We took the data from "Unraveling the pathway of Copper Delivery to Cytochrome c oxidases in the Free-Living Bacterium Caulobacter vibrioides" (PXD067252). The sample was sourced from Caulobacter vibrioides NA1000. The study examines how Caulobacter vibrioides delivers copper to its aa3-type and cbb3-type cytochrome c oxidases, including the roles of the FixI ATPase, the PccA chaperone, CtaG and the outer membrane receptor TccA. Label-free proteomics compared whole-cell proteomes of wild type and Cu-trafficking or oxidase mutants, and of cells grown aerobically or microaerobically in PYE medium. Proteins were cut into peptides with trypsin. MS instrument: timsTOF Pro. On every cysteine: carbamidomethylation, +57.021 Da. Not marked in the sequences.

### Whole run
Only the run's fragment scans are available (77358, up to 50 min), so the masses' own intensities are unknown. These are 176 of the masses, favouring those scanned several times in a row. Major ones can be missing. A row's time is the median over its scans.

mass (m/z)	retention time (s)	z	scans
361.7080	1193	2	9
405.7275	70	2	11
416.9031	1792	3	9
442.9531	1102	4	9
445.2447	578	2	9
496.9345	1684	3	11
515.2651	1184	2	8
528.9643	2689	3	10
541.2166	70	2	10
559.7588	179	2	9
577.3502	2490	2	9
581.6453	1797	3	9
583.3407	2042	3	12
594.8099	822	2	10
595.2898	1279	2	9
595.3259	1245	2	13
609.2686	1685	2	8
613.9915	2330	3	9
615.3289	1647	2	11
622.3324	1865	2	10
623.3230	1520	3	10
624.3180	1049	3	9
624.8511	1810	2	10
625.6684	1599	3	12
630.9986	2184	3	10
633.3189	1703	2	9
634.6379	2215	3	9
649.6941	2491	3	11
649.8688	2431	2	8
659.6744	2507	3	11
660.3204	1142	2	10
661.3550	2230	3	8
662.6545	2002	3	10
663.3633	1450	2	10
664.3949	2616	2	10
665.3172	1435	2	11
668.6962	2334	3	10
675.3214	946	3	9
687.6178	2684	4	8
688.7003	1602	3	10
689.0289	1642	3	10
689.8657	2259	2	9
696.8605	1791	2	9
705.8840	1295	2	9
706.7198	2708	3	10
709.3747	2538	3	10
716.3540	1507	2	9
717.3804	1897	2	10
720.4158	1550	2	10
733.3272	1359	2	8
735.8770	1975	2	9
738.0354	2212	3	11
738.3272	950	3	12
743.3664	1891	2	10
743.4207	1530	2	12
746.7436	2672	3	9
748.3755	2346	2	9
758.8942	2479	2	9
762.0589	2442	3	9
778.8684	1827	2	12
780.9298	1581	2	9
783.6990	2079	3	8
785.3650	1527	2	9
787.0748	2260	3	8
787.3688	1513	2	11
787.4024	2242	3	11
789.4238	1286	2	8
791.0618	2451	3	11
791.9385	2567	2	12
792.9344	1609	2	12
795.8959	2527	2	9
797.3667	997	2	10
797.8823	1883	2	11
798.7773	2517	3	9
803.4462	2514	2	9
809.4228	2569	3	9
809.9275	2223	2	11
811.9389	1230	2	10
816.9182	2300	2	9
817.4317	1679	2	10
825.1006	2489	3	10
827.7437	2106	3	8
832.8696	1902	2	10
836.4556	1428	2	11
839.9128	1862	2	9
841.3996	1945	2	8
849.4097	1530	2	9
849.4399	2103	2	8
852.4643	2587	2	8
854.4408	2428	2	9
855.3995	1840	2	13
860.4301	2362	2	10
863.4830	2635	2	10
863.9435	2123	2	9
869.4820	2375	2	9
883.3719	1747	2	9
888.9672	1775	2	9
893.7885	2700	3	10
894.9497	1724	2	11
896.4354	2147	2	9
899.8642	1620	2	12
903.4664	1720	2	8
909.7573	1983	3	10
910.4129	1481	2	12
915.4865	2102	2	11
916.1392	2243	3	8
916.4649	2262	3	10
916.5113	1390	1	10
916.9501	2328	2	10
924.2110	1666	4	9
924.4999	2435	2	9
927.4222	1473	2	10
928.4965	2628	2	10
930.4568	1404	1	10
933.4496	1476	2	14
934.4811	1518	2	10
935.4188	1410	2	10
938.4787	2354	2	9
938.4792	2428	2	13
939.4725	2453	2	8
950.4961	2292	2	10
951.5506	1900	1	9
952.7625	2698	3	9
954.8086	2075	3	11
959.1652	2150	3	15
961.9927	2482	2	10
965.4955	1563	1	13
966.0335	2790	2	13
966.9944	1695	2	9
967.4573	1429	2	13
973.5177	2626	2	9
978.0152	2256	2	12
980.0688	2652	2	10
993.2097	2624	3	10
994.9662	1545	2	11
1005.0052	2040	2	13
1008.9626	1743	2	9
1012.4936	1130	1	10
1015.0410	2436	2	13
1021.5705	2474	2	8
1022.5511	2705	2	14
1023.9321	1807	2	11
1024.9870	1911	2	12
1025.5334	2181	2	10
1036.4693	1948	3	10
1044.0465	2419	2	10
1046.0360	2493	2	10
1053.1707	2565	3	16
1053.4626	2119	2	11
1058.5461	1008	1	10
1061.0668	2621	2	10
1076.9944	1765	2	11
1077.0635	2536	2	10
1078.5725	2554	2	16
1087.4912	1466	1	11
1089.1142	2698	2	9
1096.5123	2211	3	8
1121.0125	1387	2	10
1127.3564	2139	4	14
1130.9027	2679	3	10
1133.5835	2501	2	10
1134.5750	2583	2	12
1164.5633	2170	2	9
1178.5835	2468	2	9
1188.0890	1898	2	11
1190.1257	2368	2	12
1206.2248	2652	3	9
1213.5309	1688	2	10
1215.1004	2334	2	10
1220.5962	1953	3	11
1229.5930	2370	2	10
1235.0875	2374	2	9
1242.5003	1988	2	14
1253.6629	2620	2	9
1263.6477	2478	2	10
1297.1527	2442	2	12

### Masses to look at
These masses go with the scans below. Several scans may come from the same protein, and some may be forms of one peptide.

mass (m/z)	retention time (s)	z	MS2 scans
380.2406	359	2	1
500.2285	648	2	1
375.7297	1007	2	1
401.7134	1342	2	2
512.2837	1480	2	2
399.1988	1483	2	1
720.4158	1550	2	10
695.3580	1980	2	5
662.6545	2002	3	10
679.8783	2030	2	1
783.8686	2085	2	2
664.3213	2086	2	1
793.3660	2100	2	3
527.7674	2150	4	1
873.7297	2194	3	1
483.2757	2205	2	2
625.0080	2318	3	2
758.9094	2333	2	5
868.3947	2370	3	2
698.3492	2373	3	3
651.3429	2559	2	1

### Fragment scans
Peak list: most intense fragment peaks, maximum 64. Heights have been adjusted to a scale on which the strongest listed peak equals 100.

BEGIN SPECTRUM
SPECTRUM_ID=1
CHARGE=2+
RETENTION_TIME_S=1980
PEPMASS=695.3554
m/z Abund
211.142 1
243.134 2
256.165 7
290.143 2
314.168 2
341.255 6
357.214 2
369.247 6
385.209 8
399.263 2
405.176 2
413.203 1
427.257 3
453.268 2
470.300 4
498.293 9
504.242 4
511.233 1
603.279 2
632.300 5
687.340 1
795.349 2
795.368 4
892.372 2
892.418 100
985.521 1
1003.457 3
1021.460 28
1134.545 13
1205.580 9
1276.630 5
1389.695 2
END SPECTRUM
Ions assigned: 290.143 y2+, 405.176 y3+, 504.242 y4+, 632.300 y5+, 795.368 y6+, 892.418 y7+, 1021.460 y8+, 511.233 y8++, 1134.545 y9+, 1205.580 y10+, 256.165 b3+, 369.247 b4+, 498.293 b5+, 1003.457 y8-H2O+, 341.255 a4+, 470.300 a5+, 1389.695 precursor+, 243.134 int(LE), 385.209 int(AALE), 603.279 int(PYQVD)
ID: LAALEPYQVDDR
Probability: 0.99

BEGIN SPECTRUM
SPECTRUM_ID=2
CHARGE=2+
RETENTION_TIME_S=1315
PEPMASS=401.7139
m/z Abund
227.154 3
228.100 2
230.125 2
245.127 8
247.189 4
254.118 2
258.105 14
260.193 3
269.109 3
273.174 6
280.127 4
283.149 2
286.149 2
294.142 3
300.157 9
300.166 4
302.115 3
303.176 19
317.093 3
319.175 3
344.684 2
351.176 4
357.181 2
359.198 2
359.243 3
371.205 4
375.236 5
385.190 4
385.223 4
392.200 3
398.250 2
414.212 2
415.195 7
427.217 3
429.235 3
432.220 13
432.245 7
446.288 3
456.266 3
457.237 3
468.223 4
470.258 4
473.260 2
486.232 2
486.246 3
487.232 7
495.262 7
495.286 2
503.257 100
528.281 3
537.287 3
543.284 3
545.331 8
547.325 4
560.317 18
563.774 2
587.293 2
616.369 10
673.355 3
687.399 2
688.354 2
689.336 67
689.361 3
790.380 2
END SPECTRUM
Ions assigned: 303.176 y3+, 432.220 y4+, 503.257 y5+, 689.336 y6+, 300.166 b2+, 371.205 b3+, 286.149 y3-NH3+, 414.212 y4-H2O+, 415.195 y4-NH3+, 486.232 y5-NH3+, 258.105 int(AEG)
ID: LWAEGAR
Probability: 0.98

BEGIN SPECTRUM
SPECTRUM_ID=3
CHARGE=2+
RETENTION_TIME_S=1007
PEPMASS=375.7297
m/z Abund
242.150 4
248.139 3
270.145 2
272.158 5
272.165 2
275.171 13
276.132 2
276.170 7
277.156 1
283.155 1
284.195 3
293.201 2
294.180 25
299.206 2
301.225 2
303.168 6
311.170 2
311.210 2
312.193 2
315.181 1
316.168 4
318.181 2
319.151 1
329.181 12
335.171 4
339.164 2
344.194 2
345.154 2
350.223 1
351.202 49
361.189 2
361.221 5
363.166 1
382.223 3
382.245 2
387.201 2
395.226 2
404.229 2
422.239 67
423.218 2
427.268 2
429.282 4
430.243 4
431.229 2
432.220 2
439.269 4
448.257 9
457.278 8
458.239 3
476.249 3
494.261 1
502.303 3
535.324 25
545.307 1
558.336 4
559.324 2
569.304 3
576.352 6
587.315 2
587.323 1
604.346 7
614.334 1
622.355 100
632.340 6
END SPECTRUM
Ions assigned: 294.180 y2+, 351.202 y3+, 422.239 y4+, 535.324 y5+, 622.355 y6+, 457.278 b5+, 604.346 b6+, 276.170 y2-H2O+, 277.156 y2-NH3+, 404.229 y4-H2O+, 303.168 y6-NH3++, 311.210 b3-H2O+, 312.193 b3-NH3+, 382.245 b4-H2O+, 439.269 b5-H2O+, 587.315 b6-NH3+, 301.225 a3+, 429.282 a5+, 576.352 a6+, 242.150 int(IAG), 276.132 int(AGF), 329.181 int(SIAG)
ID: KSIAGFK
Probability: 0.99

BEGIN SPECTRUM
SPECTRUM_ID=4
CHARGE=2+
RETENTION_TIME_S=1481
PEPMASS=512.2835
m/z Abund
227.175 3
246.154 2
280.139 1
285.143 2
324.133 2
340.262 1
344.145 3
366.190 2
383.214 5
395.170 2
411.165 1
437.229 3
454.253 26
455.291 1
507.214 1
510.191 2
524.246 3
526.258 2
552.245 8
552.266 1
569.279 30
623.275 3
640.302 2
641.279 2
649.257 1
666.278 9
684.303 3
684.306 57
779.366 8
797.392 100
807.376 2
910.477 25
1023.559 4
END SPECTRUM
Ions assigned: 246.154 y2+, 383.214 y3+, 454.253 y4+, 569.279 y5+, 285.143 y5++, 684.306 y6+, 797.392 y7+, 910.477 y8+, 227.175 b2+, 340.262 b3+, 455.291 b4+, 366.190 y3-NH3+, 437.229 y4-NH3+, 552.245 y5-NH3+, 1023.559 precursor+, 280.139 int(AHA), 344.145 int(LDD), 395.170 int(DAHA)
ID: LLLDDAHAR
Probability: 0.99

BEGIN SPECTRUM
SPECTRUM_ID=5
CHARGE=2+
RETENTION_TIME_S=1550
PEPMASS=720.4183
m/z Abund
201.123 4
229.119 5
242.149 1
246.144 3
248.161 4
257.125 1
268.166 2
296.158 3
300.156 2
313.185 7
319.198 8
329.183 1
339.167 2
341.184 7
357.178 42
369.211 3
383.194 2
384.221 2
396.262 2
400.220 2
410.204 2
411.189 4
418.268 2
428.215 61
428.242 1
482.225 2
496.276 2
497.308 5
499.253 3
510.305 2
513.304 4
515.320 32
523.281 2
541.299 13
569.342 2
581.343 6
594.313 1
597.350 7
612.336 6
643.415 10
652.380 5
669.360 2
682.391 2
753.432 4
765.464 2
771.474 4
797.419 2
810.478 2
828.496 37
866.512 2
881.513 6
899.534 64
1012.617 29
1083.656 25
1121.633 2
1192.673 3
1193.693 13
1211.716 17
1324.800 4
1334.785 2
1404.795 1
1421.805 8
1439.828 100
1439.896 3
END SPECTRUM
Ions assigned: 248.161 y2+, 319.198 y3+, 418.268 y4+, 515.320 y5+, 643.415 y6+, 771.474 y7+, 828.496 y8+, 899.534 y9+, 1012.617 y10+, 1083.656 y11+, 1211.716 y12+, 1324.800 y13+, 229.119 b2+, 357.178 b3+, 428.215 b4+, 541.299 b5+, 612.336 b6+, 669.360 b7+, 797.419 b8+, 1121.633 b11+, 1192.673 b12+, 497.308 y5-H2O+, 810.478 y8-H2O+, 1193.693 y12-H2O+, 597.350 y12-H2O++, 339.167 b3-H2O+, 410.204 b4-H2O+, 411.189 b4-NH3+, 201.123 a2+, 329.183 a3+, 400.220 a4+, 513.304 a5+, 1439.828 precursor+, 242.149 int(LQ), 257.125 int(AGQ), 268.166 int(PVA), 313.185 int(LQA), 396.262 int(KPVA)
ID: DLQAIAGQKPVATK
Probability: 0.99

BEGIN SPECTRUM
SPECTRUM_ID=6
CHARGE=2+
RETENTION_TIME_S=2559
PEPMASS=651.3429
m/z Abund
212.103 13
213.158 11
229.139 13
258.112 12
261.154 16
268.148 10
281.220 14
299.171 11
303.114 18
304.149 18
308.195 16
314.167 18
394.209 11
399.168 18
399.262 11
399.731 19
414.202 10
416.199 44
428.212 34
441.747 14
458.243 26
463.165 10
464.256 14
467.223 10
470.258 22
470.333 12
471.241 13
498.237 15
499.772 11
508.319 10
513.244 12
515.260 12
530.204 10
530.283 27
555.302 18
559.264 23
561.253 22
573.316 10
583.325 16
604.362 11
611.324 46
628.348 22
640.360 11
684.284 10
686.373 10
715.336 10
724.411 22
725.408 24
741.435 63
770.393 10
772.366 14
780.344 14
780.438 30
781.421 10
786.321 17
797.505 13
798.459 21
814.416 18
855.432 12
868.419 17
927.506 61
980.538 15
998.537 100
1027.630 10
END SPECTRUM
Ions assigned: 304.149 y3+, 561.253 y6+, 213.158 b2+, 628.348 b6+, 741.435 b7+, 798.459 b8+, 927.506 b9+, 998.537 b10+, 611.324 b6-NH3+, 724.411 b7-NH3+, 780.438 b8-H2O+, 781.421 b8-NH3+, 980.538 b10-H2O+, 258.112 int(GEA), 303.114 int(NMG), 416.199 int(LNMG), 458.243 int(VLNM)
ID: IVLNMGIGEAVAD
Probability: 0.99

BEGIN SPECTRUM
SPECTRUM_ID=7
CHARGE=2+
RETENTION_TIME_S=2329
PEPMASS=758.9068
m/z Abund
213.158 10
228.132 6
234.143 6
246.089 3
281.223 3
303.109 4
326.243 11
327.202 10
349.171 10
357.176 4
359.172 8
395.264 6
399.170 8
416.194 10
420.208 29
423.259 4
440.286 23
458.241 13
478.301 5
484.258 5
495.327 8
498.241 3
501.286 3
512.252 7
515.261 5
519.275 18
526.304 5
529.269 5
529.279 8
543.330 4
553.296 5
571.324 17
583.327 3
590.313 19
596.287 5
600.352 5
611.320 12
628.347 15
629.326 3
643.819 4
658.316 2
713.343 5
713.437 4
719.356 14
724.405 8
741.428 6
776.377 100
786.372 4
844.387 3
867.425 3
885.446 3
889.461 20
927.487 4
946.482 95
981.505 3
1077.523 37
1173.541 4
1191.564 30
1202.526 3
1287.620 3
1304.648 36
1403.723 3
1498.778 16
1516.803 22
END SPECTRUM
Relative to scan 6, the neutral mass is about 215.13 Da heavier. Shared peaks include scan 6's b2+, b6+, b7+ and b9+. Shifted by that mass: that scan's y3+ to 519.275 (y5+ here), y6+ to 776.377 (y8+ here).
Ions assigned: 234.143 y2+, 349.171 y3+, 420.208 y4+, 519.275 y5+, 590.313 y6+, 719.356 y7+, 776.377 y8+, 889.461 y9+, 946.482 y10+, 1077.523 y11+, 1191.564 y12+, 596.287 y12++, 1304.648 y13+, 1403.723 y14+, 213.158 b2+, 326.243 b3+, 440.286 b4+, 571.324 b5+, 628.347 b6+, 741.428 b7+, 927.487 b9+, 1287.620 y13-NH3+, 643.819 y13-H2O++, 423.259 b4-NH3+, 611.320 b6-NH3+, 724.405 b7-NH3+, 981.505 b10-NH3+, 543.330 a5+, 600.352 a6+, 713.437 a7+, 1516.803 precursor+, 228.132 int(LN), 246.089 int(NM), 303.109 int(NMG), 327.202 int(VLN), 357.176 int(GIGE), 359.172 int(LNM), 416.194 int(LNMG), 458.241 int(VLNM)
ID: IVLNMGIGEAVADSK
Probability: 0.99

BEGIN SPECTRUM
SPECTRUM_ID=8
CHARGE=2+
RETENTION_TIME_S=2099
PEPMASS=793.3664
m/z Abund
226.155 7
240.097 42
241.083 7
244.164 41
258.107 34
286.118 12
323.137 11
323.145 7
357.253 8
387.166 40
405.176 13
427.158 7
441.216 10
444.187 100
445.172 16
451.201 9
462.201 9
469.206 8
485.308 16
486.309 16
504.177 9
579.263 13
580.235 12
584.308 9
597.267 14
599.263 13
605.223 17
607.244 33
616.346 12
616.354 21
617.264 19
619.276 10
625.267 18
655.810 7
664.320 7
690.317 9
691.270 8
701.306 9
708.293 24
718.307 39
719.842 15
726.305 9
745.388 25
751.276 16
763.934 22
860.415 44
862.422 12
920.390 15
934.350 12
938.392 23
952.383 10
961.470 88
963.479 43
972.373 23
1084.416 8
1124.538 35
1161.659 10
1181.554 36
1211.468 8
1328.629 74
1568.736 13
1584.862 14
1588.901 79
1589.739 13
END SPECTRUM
Ions assigned: 244.164 y2+, 357.253 y3+, 485.308 y4+, 616.346 y5+, 745.388 y6+, 860.415 y7+, 961.470 y8+, 1124.538 y9+, 1181.554 y10+, 1328.629 y11+, 258.107 b2+, 405.176 b3+, 462.201 b4+, 625.267 b5+, 726.305 b6+, 226.155 y2-H2O+, 655.810 y11-H2O++, 719.842 y12-H2O++, 240.097 b2-H2O+, 241.083 b2-NH3+, 387.166 b3-H2O+, 444.187 b4-H2O+, 445.172 b4-NH3+, 607.244 b5-H2O+, 708.293 b6-H2O+, 952.383 b8-H2O+, 1211.468 b10-H2O+, 597.267 a5+, 469.206 int(FGYT), 504.177 int(N[+0.9840]EMQ)
ID: EQFGYTN[+0.9840]EMQIPK
Probability: 0.99

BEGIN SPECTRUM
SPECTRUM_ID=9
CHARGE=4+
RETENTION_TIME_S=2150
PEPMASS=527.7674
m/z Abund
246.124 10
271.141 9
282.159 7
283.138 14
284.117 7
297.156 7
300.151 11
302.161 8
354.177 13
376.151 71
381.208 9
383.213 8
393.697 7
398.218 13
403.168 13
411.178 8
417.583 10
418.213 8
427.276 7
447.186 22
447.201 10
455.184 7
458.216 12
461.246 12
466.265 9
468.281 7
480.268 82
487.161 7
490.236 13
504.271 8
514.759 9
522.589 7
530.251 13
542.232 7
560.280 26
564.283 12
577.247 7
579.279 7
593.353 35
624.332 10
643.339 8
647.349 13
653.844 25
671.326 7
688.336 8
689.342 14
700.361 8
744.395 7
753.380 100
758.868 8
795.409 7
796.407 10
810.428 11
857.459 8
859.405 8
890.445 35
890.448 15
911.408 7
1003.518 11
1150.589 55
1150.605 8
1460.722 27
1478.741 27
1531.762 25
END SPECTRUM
Ions assigned: 383.213 y3+, 480.268 y4+, 593.353 y5+, 753.380 y6+, 890.445 y7+, 1003.518 y8+, 1150.589 y9+, 653.844 y11++, 810.428 y15++, 376.151 b3+, 560.280 b5+, 688.336 b7+, 859.405 b9+, 1460.722 y13-NH3+, 1531.762 y14-NH3+, 624.332 b7-CH4SO+, 271.141 int(NGV), 398.218 int(FLH), 411.178 int(LHC)
ID: LM[+15.9949]DLAAGNGVFLHCLPAHR
Probability: 0.99

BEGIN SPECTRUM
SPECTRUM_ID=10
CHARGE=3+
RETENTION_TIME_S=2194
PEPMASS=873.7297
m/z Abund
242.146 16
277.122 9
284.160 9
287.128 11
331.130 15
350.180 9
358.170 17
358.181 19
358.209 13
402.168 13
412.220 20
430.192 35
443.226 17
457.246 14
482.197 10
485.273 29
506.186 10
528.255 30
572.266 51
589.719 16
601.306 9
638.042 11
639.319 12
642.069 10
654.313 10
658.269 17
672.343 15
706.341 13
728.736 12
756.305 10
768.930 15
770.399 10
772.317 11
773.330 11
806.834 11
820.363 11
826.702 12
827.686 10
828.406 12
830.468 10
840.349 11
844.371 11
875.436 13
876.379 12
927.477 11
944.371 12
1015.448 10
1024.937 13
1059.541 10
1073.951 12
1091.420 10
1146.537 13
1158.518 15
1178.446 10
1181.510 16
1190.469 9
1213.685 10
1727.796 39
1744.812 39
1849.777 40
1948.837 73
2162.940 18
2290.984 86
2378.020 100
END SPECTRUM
Ions assigned: 772.317 y6+, 944.371 y8+, 1091.420 y9+, 1178.446 y10+, 589.719 y10++, 840.349 y14++, 1849.777 y16+, 1948.837 y17+, 2162.940 y19+, 2290.984 y21+, 2378.020 y22+, 242.146 b3+, 457.246 b6+, 572.266 b7+, 770.399 b9+, 1158.518 b23++, 402.168 y3-NH3+, 1015.448 y18-H2O++
ID: AAVSGADVVVADTWVSM[+15.9949]GDTDHDER
Probability: 0.99

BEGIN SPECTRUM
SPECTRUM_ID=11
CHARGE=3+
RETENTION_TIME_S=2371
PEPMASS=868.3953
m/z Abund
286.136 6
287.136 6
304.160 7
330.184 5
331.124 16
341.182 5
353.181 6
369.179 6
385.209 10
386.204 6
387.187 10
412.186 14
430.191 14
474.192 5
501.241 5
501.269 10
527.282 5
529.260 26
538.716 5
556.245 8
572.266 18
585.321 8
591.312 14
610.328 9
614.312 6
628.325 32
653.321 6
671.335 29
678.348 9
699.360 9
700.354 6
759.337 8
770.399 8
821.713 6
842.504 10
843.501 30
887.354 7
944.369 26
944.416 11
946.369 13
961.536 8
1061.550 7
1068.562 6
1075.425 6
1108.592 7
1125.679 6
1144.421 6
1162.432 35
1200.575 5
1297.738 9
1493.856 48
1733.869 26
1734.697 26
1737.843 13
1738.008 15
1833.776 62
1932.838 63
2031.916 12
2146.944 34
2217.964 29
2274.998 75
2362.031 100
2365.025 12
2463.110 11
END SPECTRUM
Relative to scan 10, this peptide measures about 16.00 Da lighter. Shared peaks include scan 10's b7+, b9+ and y8+. Moved by the same mass: scan 10's y9+ to 1075.425, y10+ to 1162.432, y16+ to 1833.776, y17+ to 1932.838, y19+ to 2146.944.
Ions assigned: 304.160 y2+, 556.245 y4+, 887.354 y7+, 944.369 y8+, 1075.425 y9+, 1162.432 y10+, 1734.697 y15+, 1833.776 y16+, 1932.838 y17+, 2031.916 y18+, 2146.944 y19+, 2217.964 y20+, 2274.998 y21+, 2362.031 y22+, 386.204 b5+, 572.266 b7+, 671.335 b8+, 770.399 b9+, 287.136 y2-NH3+, 1144.421 y10-H2O+, 653.321 b8-H2O+, 331.124 int(SGAD), 385.209 int(ADVV), 387.187 int(VADT)
ID: AAVSGADVVVADTWVSMGDTDHDER
Probability: 0.99

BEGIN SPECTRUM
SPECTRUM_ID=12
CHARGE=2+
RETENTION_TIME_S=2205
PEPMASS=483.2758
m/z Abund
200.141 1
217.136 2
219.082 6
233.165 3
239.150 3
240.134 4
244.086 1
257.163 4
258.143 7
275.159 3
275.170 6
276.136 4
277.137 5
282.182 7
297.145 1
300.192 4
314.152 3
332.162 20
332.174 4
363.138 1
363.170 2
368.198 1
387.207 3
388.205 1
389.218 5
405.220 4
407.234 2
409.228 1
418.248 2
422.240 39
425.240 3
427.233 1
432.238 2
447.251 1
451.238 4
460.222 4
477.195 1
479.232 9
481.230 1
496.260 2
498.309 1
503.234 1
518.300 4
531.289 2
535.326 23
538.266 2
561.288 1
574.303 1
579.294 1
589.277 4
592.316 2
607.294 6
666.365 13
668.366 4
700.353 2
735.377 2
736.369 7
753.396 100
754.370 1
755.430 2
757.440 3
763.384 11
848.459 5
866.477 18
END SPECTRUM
Ions assigned: 275.170 y2+, 422.240 y3+, 535.326 y4+, 666.365 y5+, 753.396 y6+, 866.477 y7+, 300.192 b3+, 257.163 y2-H2O+, 258.143 y2-NH3+, 518.300 y4-NH3+, 736.369 y6-NH3+, 368.198 y6-H2O++, 282.182 b3-H2O+, 219.082 int(SM), 276.136 int(FQ), 314.152 int(LSM-H2O), 332.162 int(LSM), 389.218 int(IFQ), 479.232 int(SMIF)
ID: VLSMIFQK
Probability: 0.99

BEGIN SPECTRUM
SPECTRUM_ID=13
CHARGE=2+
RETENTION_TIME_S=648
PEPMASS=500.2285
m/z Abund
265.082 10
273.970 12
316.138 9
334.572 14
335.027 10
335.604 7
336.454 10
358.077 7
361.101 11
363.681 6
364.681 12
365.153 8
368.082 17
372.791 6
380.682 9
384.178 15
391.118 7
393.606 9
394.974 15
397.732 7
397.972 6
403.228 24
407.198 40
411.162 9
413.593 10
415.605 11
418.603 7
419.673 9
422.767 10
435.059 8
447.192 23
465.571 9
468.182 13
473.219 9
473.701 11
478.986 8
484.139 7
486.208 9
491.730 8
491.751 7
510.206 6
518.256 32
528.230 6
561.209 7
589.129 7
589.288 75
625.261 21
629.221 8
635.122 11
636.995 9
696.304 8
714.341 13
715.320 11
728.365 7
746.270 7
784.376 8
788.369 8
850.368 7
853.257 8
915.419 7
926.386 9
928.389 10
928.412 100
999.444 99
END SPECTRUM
Ions assigned: 403.228 y3+, 518.256 y4+, 589.288 y5+, 363.681 y6++, 407.198 y7++, 928.412 y8+, 411.162 b4+, 696.304 b7+, 999.444 precursor+
ID: AN[+0.9840]SHADVER
Probability: 0.99

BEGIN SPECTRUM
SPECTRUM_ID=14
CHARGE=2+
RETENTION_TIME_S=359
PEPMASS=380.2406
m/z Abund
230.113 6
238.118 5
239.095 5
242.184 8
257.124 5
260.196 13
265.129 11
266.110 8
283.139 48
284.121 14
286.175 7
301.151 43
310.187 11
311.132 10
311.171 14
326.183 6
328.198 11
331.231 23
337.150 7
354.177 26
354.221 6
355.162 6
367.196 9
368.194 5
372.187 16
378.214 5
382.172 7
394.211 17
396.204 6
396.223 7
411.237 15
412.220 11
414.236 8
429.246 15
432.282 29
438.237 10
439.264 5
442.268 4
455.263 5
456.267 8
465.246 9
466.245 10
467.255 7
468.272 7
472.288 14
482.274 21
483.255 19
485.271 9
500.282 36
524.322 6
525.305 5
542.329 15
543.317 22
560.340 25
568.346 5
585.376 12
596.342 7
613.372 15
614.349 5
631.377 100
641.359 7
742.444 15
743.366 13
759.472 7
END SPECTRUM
Ions assigned: 260.196 y2+, 331.231 y3+, 432.282 y4+, 560.340 y5+, 631.377 y6+, 328.198 b3+, 429.246 b4+, 500.282 b5+, 613.372 b6+, 242.184 y2-H2O+, 542.329 y5-H2O+, 543.317 y5-NH3+, 614.349 y6-NH3+, 310.187 b3-H2O+, 311.171 b3-NH3+, 411.237 b4-H2O+, 412.220 b4-NH3+, 482.274 b5-H2O+, 483.255 b5-NH3+, 596.342 b6-NH3+, 472.288 a5+, 759.472 precursor+, 230.113 int(QT), 283.139 int(AQT-H2O), 286.175 int(TAL), 301.151 int(AQT), 372.187 int(AQTA), 414.236 int(QTAL)
ID: KAQTALK
Probability: 0.99

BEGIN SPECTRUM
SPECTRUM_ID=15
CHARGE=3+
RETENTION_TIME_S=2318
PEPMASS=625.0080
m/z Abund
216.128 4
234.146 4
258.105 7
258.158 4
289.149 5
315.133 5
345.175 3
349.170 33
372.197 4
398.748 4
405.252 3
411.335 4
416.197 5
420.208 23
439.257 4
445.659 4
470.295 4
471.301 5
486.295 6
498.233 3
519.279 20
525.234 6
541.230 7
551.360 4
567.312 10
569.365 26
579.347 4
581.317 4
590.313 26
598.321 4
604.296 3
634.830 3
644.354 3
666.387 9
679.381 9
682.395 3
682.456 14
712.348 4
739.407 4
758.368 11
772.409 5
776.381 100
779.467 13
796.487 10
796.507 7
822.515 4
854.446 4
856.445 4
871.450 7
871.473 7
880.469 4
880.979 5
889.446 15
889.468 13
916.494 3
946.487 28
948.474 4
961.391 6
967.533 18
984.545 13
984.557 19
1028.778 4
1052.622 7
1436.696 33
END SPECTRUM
Relative to scan 7, the neutral mass is about 356.20 Da heavier. Recurring here: scan 7's y2+, y3+, y4+, y5+, y6+, y8+, y9+ and y10+. Shifted by that mass: scan 7's b2+ to 569.365 (b5+ here), b3+ to 682.456 (b6+ here), b4+ to 796.487 (b7+ here), b6+ to 984.557 (b9+ here).
Ions assigned: 234.146 y2+, 349.170 y3+, 420.208 y4+, 519.279 y5+, 590.313 y6+, 776.381 y8+, 889.468 y9+, 946.487 y10+, 880.469 y17++, 470.295 b4+, 569.365 b5+, 682.456 b6+, 796.487 b7+, 398.748 b7++, 984.557 b9+, 758.368 y8-H2O+, 871.450 y9-H2O+, 551.360 b5-H2O+, 779.467 b7-NH3+, 967.533 b9-NH3+, 416.197 int(LNMG), 880.979 y17++ iso1
ID: LDKIVLNMGIGEAVADSK
Probability: 0.99

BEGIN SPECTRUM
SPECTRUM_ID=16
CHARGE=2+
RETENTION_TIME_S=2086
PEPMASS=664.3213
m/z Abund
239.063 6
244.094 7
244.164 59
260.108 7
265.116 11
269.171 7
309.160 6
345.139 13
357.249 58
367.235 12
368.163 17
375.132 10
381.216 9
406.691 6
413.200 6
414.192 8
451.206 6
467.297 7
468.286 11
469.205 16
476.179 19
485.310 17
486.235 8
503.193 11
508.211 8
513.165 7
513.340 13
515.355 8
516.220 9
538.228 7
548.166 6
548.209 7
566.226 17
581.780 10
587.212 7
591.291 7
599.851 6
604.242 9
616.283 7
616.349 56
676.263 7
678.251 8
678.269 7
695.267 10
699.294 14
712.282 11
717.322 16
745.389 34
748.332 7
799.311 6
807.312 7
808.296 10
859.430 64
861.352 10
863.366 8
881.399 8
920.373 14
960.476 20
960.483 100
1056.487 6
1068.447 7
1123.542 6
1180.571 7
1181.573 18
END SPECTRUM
Compared with scan 8, this peptide measures about 258.09 Da lighter. Recurring here: scan 8's y2+, y3+, y4+, y5+ and y6+.
Ions assigned: 244.164 y2+, 357.249 y3+, 485.310 y4+, 616.349 y5+, 745.389 y6+, 859.430 y7+, 960.483 y8+, 1123.542 y9+, 1180.571 y10+, 368.163 b3+, 469.205 b4+, 712.282 b6+, 467.297 y4-H2O+, 468.286 y4-NH3+, 581.780 y10-H2O++, 451.206 b4-H2O+, 566.226 b5-NH3+, 695.267 b6-NH3+, 244.094 int(NE), 260.108 int(MQ), 265.116 int(YT), 345.139 int(TNE), 375.132 int(NEM), 476.179 int(TNEM), 503.193 int(NEMQ)
ID: FGYTNEMQIPK
Probability: 0.99

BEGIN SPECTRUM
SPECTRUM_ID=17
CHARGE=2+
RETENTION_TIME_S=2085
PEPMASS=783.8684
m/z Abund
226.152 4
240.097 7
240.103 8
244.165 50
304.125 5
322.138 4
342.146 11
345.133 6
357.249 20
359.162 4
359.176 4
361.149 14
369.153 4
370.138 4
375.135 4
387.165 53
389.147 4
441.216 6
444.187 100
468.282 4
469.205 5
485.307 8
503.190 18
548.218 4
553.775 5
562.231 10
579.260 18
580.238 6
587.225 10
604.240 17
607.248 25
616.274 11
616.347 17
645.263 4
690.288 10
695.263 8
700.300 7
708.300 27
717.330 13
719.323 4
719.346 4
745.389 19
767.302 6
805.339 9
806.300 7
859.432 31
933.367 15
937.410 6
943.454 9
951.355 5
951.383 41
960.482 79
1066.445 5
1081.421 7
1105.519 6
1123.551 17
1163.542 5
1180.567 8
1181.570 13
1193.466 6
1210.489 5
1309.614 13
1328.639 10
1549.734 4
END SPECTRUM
Against scan 8, the neutral mass is about 19.00 Da lighter. Shared peaks include scan 8's y2+, y3+, y4+, y5+ and y6+.
Ions assigned: 244.165 y2+, 357.249 y3+, 485.307 y4+, 616.347 y5+, 745.389 y6+, 859.432 y7+, 960.482 y8+, 1123.551 y9+, 1180.567 y10+, 240.097 b2+, 387.165 b3+, 444.187 b4+, 607.248 b5+, 708.300 b6+, 951.383 b8+, 1210.489 b10+, 226.152 y2-H2O+, 468.282 y4-NH3+, 943.454 y8-NH3+, 1163.542 y10-NH3+, 1309.614 y11-H2O+, 719.346 y12-H2O++, 369.153 b3-H2O+, 370.138 b3-NH3+, 690.288 b6-H2O+, 933.367 b8-H2O+, 322.138 int(GYT), 375.135 int(NEM), 389.147 int(EMQ), 469.205 int(FGYT), 503.190 int(NEMQ)
ID: [-18.0106]-EQFGYTNEMQIPK
Probability: 0.70

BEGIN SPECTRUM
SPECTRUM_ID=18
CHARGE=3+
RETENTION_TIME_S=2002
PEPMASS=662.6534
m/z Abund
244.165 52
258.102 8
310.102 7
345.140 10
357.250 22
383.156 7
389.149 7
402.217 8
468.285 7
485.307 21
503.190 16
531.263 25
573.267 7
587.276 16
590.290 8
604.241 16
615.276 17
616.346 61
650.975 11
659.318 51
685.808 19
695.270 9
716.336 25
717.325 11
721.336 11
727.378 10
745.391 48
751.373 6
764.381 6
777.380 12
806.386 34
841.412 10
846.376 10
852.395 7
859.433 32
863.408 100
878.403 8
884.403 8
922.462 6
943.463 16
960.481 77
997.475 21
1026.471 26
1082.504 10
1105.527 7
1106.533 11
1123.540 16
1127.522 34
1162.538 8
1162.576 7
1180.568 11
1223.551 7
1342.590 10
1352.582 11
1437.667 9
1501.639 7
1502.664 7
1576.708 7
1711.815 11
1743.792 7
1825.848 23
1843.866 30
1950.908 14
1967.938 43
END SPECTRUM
Compared with scan 16, the neutral mass is about 658.31 Da heavier. The peaks in common include that scan's y3+, y4+, y5+, y6+, y7+, y8+, y9+ and y10+. Shifted by that mass: scan 16's b3+ to 1026.471 (b9+ here), b4+ to 1127.522 (b10+ here).
Ions assigned: 244.165 y2+, 357.250 y3+, 485.307 y4+, 616.346 y5+, 745.391 y6+, 859.433 y7+, 960.481 y8+, 1123.540 y9+, 1180.568 y10+, 1843.866 y15+, 402.217 b4+, 531.263 b5+, 659.318 b6+, 806.386 b7+, 863.408 b8+, 1026.471 b9+, 1127.522 b10+, 685.808 b12++, 1501.639 b13+, 468.285 y4-NH3+, 727.378 y6-H2O+, 943.463 y8-NH3+, 1105.527 y9-H2O+, 1437.667 y12-H2O+, 1825.848 y15-H2O+, 846.376 b8-NH3+, 1223.551 b11-H2O+, 1352.582 b12-H2O+, 345.140 int(TNE), 389.149 int(EMQ), 503.190 int(NEMQ)
ID: AAMKEQFGYTNEMQIPK
Probability: 0.99

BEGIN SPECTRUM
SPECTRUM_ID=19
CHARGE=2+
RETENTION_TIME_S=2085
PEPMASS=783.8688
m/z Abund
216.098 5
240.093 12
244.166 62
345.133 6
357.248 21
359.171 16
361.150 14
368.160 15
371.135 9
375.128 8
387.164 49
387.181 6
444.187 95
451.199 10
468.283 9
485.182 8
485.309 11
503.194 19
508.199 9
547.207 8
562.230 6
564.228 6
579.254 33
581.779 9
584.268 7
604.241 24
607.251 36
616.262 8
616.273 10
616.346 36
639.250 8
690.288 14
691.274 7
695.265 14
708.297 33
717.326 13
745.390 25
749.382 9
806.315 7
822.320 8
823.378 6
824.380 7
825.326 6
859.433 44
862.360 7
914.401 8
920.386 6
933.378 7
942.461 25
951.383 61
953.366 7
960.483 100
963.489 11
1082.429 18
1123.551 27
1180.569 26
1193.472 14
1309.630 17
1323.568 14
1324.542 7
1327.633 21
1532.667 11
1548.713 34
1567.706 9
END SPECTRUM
Compared with scan 8, the neutral mass is about 19.00 Da lighter. Shared peaks include that scan's y2+, y3+, y4+, y5+ and y6+.
Ions assigned: 244.166 y2+, 357.248 y3+, 485.309 y4+, 616.346 y5+, 745.390 y6+, 859.433 y7+, 960.483 y8+, 1123.551 y9+, 1180.569 y10+, 1327.633 y11+, 240.093 b2+, 387.164 b3+, 444.187 b4+, 607.251 b5+, 708.297 b6+, 951.383 b8+, 1082.429 b9+, 1323.568 b11+, 468.283 y4-NH3+, 942.461 y8-H2O+, 581.779 y10-H2O++, 1309.630 y11-H2O+, 690.288 b6-H2O+, 691.274 b6-NH3+, 933.378 b8-H2O+, 359.171 a3+, 579.254 a5+, 216.098 int(TN), 368.160 int(FGY), 503.194 int(NEMQ), 508.199 int(YTNE)
ID: [-18.0106]-EQFGYTNEMQIPK
Probability: 0.75

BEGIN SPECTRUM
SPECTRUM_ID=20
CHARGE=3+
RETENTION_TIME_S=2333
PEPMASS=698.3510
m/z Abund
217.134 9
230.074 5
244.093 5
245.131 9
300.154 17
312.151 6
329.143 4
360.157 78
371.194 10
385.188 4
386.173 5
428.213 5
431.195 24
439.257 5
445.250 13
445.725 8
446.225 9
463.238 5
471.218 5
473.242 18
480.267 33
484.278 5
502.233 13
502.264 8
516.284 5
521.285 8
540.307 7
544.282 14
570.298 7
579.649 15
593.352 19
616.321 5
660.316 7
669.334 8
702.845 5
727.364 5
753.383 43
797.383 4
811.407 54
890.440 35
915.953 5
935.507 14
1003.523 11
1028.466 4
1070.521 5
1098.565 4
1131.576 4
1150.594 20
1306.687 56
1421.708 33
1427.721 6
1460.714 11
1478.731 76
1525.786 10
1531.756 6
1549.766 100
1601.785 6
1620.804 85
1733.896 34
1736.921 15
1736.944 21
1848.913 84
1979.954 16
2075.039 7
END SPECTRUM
Against scan 9, this peptide measures about 15.01 Da lighter. Shared peaks include that scan's y4+, y5+, y6+, y7+, y8+ and y9+.
Ions assigned: 480.267 y4+, 593.352 y5+, 753.383 y6+, 890.440 y7+, 445.725 y7++, 1003.523 y8+, 502.264 y8++, 1150.594 y9+, 1306.687 y11+, 1421.708 y12+, 1478.731 y13+, 1549.766 y14+, 1620.804 y15+, 1733.896 y16+, 1848.913 y17+, 1979.954 y18+, 245.131 b2+, 360.157 b3+, 473.242 b4+, 544.282 b5+, 463.238 y4-NH3+, 702.845 y12-NH3++, 915.953 y17-H2O++, 217.134 a2+, 445.250 a4+, 516.284 a5+, 244.093 int(AGN[+0.9840]), 300.154 int(DLA), 329.143 int(GN[+0.9840]GV), 371.194 int(DLAA), 431.195 int(MDLA), 446.225 y7++ iso1
ID: LMDLAAGN[+0.9840]GVFLHCLPAHR
Probability: 0.99

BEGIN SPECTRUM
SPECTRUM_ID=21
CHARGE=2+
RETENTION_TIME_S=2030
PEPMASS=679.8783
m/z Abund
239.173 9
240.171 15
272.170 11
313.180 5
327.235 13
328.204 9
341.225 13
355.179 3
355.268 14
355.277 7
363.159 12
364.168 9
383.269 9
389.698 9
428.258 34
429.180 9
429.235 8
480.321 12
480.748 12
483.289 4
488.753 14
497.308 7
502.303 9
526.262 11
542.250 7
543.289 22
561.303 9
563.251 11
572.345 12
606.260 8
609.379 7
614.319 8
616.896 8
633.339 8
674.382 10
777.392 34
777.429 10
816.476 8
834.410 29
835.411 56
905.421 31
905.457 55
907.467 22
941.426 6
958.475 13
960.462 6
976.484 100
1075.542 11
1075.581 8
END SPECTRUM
Ions assigned: 272.170 y2+, 428.258 y4+, 543.289 y5+, 614.319 y6+, 777.392 y7+, 834.410 y8+, 905.457 y9+, 976.484 y10+, 488.753 y10++, 1075.542 y11+, 383.269 b4+, 816.476 b9+, 526.262 y5-NH3+, 958.475 y10-H2O+, 355.268 a4+
ID: VAIVAAGYADGVPR
Probability: 0.99

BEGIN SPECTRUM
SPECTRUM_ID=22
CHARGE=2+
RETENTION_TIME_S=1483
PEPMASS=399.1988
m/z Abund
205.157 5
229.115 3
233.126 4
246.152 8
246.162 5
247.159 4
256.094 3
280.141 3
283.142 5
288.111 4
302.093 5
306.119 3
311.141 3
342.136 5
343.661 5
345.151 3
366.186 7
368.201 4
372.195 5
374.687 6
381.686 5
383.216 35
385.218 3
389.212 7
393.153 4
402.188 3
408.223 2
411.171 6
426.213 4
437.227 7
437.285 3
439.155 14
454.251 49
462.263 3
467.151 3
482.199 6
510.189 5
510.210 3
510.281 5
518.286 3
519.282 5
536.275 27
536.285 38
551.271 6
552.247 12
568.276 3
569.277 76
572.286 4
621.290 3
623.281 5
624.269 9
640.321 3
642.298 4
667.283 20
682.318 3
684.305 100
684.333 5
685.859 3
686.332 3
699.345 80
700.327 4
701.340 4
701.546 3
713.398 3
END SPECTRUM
Compared with scan 4, this peptide measures about 226.17 Da lighter. Recurring here: that scan's y2+, y3+, y4+, y5+ and y6+. Moved by the same mass: scan 4's b4+ to 229.115 (b2+ here).
Ions assigned: 246.152 y2+, 383.216 y3+, 454.251 y4+, 569.277 y5+, 684.305 y6+, 229.115 b2+, 552.247 b5+, 623.281 b6+, 366.186 y3-NH3+, 437.227 y4-NH3+, 551.271 y5-H2O+, 667.283 y6-NH3+, 280.141 int(AHA), 439.155 int(DDAH)
ID: LDDAHAR
Probability: 0.99

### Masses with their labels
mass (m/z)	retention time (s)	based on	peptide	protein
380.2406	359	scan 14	KAQTALK	rplE
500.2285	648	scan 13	AN[+0.9840]SHADVER	argF
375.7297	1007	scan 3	KSIAGFK	rplE
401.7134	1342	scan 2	LWAEGAR	alr
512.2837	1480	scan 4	LLLDDAHAR	argF
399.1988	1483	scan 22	LDDAHAR	argF
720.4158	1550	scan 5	DLQAIAGQKPVATK	rplE
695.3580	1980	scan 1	LAALEPYQVDDR	argF
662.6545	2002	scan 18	AAMKEQFGYTNEMQIPK	rplE
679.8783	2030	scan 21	VAIVAAGYADGVPR	alr
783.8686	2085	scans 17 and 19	[-18.0106]-EQFGYTNEMQIPK (uncertain)	rplE, if the peptide is right
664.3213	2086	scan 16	FGYTNEMQIPK	rplE
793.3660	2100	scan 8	EQFGYTN[+0.9840]EMQIPK	rplE
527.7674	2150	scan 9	LM[+15.9949]DLAAGNGVFLHCLPAHR	argF
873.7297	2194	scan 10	AAVSGADVVVADTWVSM[+15.9949]GDTDHDER	argF
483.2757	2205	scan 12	VLSMIFQK	argF
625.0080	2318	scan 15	LDKIVLNMGIGEAVADSK	rplE
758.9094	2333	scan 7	IVLNMGIGEAVADSK	rplE
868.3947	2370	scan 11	AAVSGADVVVADTWVSMGDTDHDER	argF
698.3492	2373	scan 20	LMDLAAGN[+0.9840]GVFLHCLPAHR	argF
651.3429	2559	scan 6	IVLNMGIGEAVAD	rplE

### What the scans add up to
- Scans 1, 4, 9, 10, 11, 12, 13, 20 and 22: 7 peptides of Ornithine carbamoyltransferase (argF, Q9A653). These scans cover residues 20-28, 50-57, 111-119 and 217-272 of its 311 residues.
- Scans 2 and 21: 2 peptides of Alanine racemase (alr, Q9A7Q9). These scans cover residues 52-58 and 269-282 of its 364 residues.
- Scans 3, 5, 6, 7, 8, 14, 15, 16 and 18: 9 peptides of Large ribosomal subunit protein uL5 (rplE, B8H4E6). These scans cover residues 20-75 and 78-84 of its 185 residues. Scans 17 and 19 may belong here too.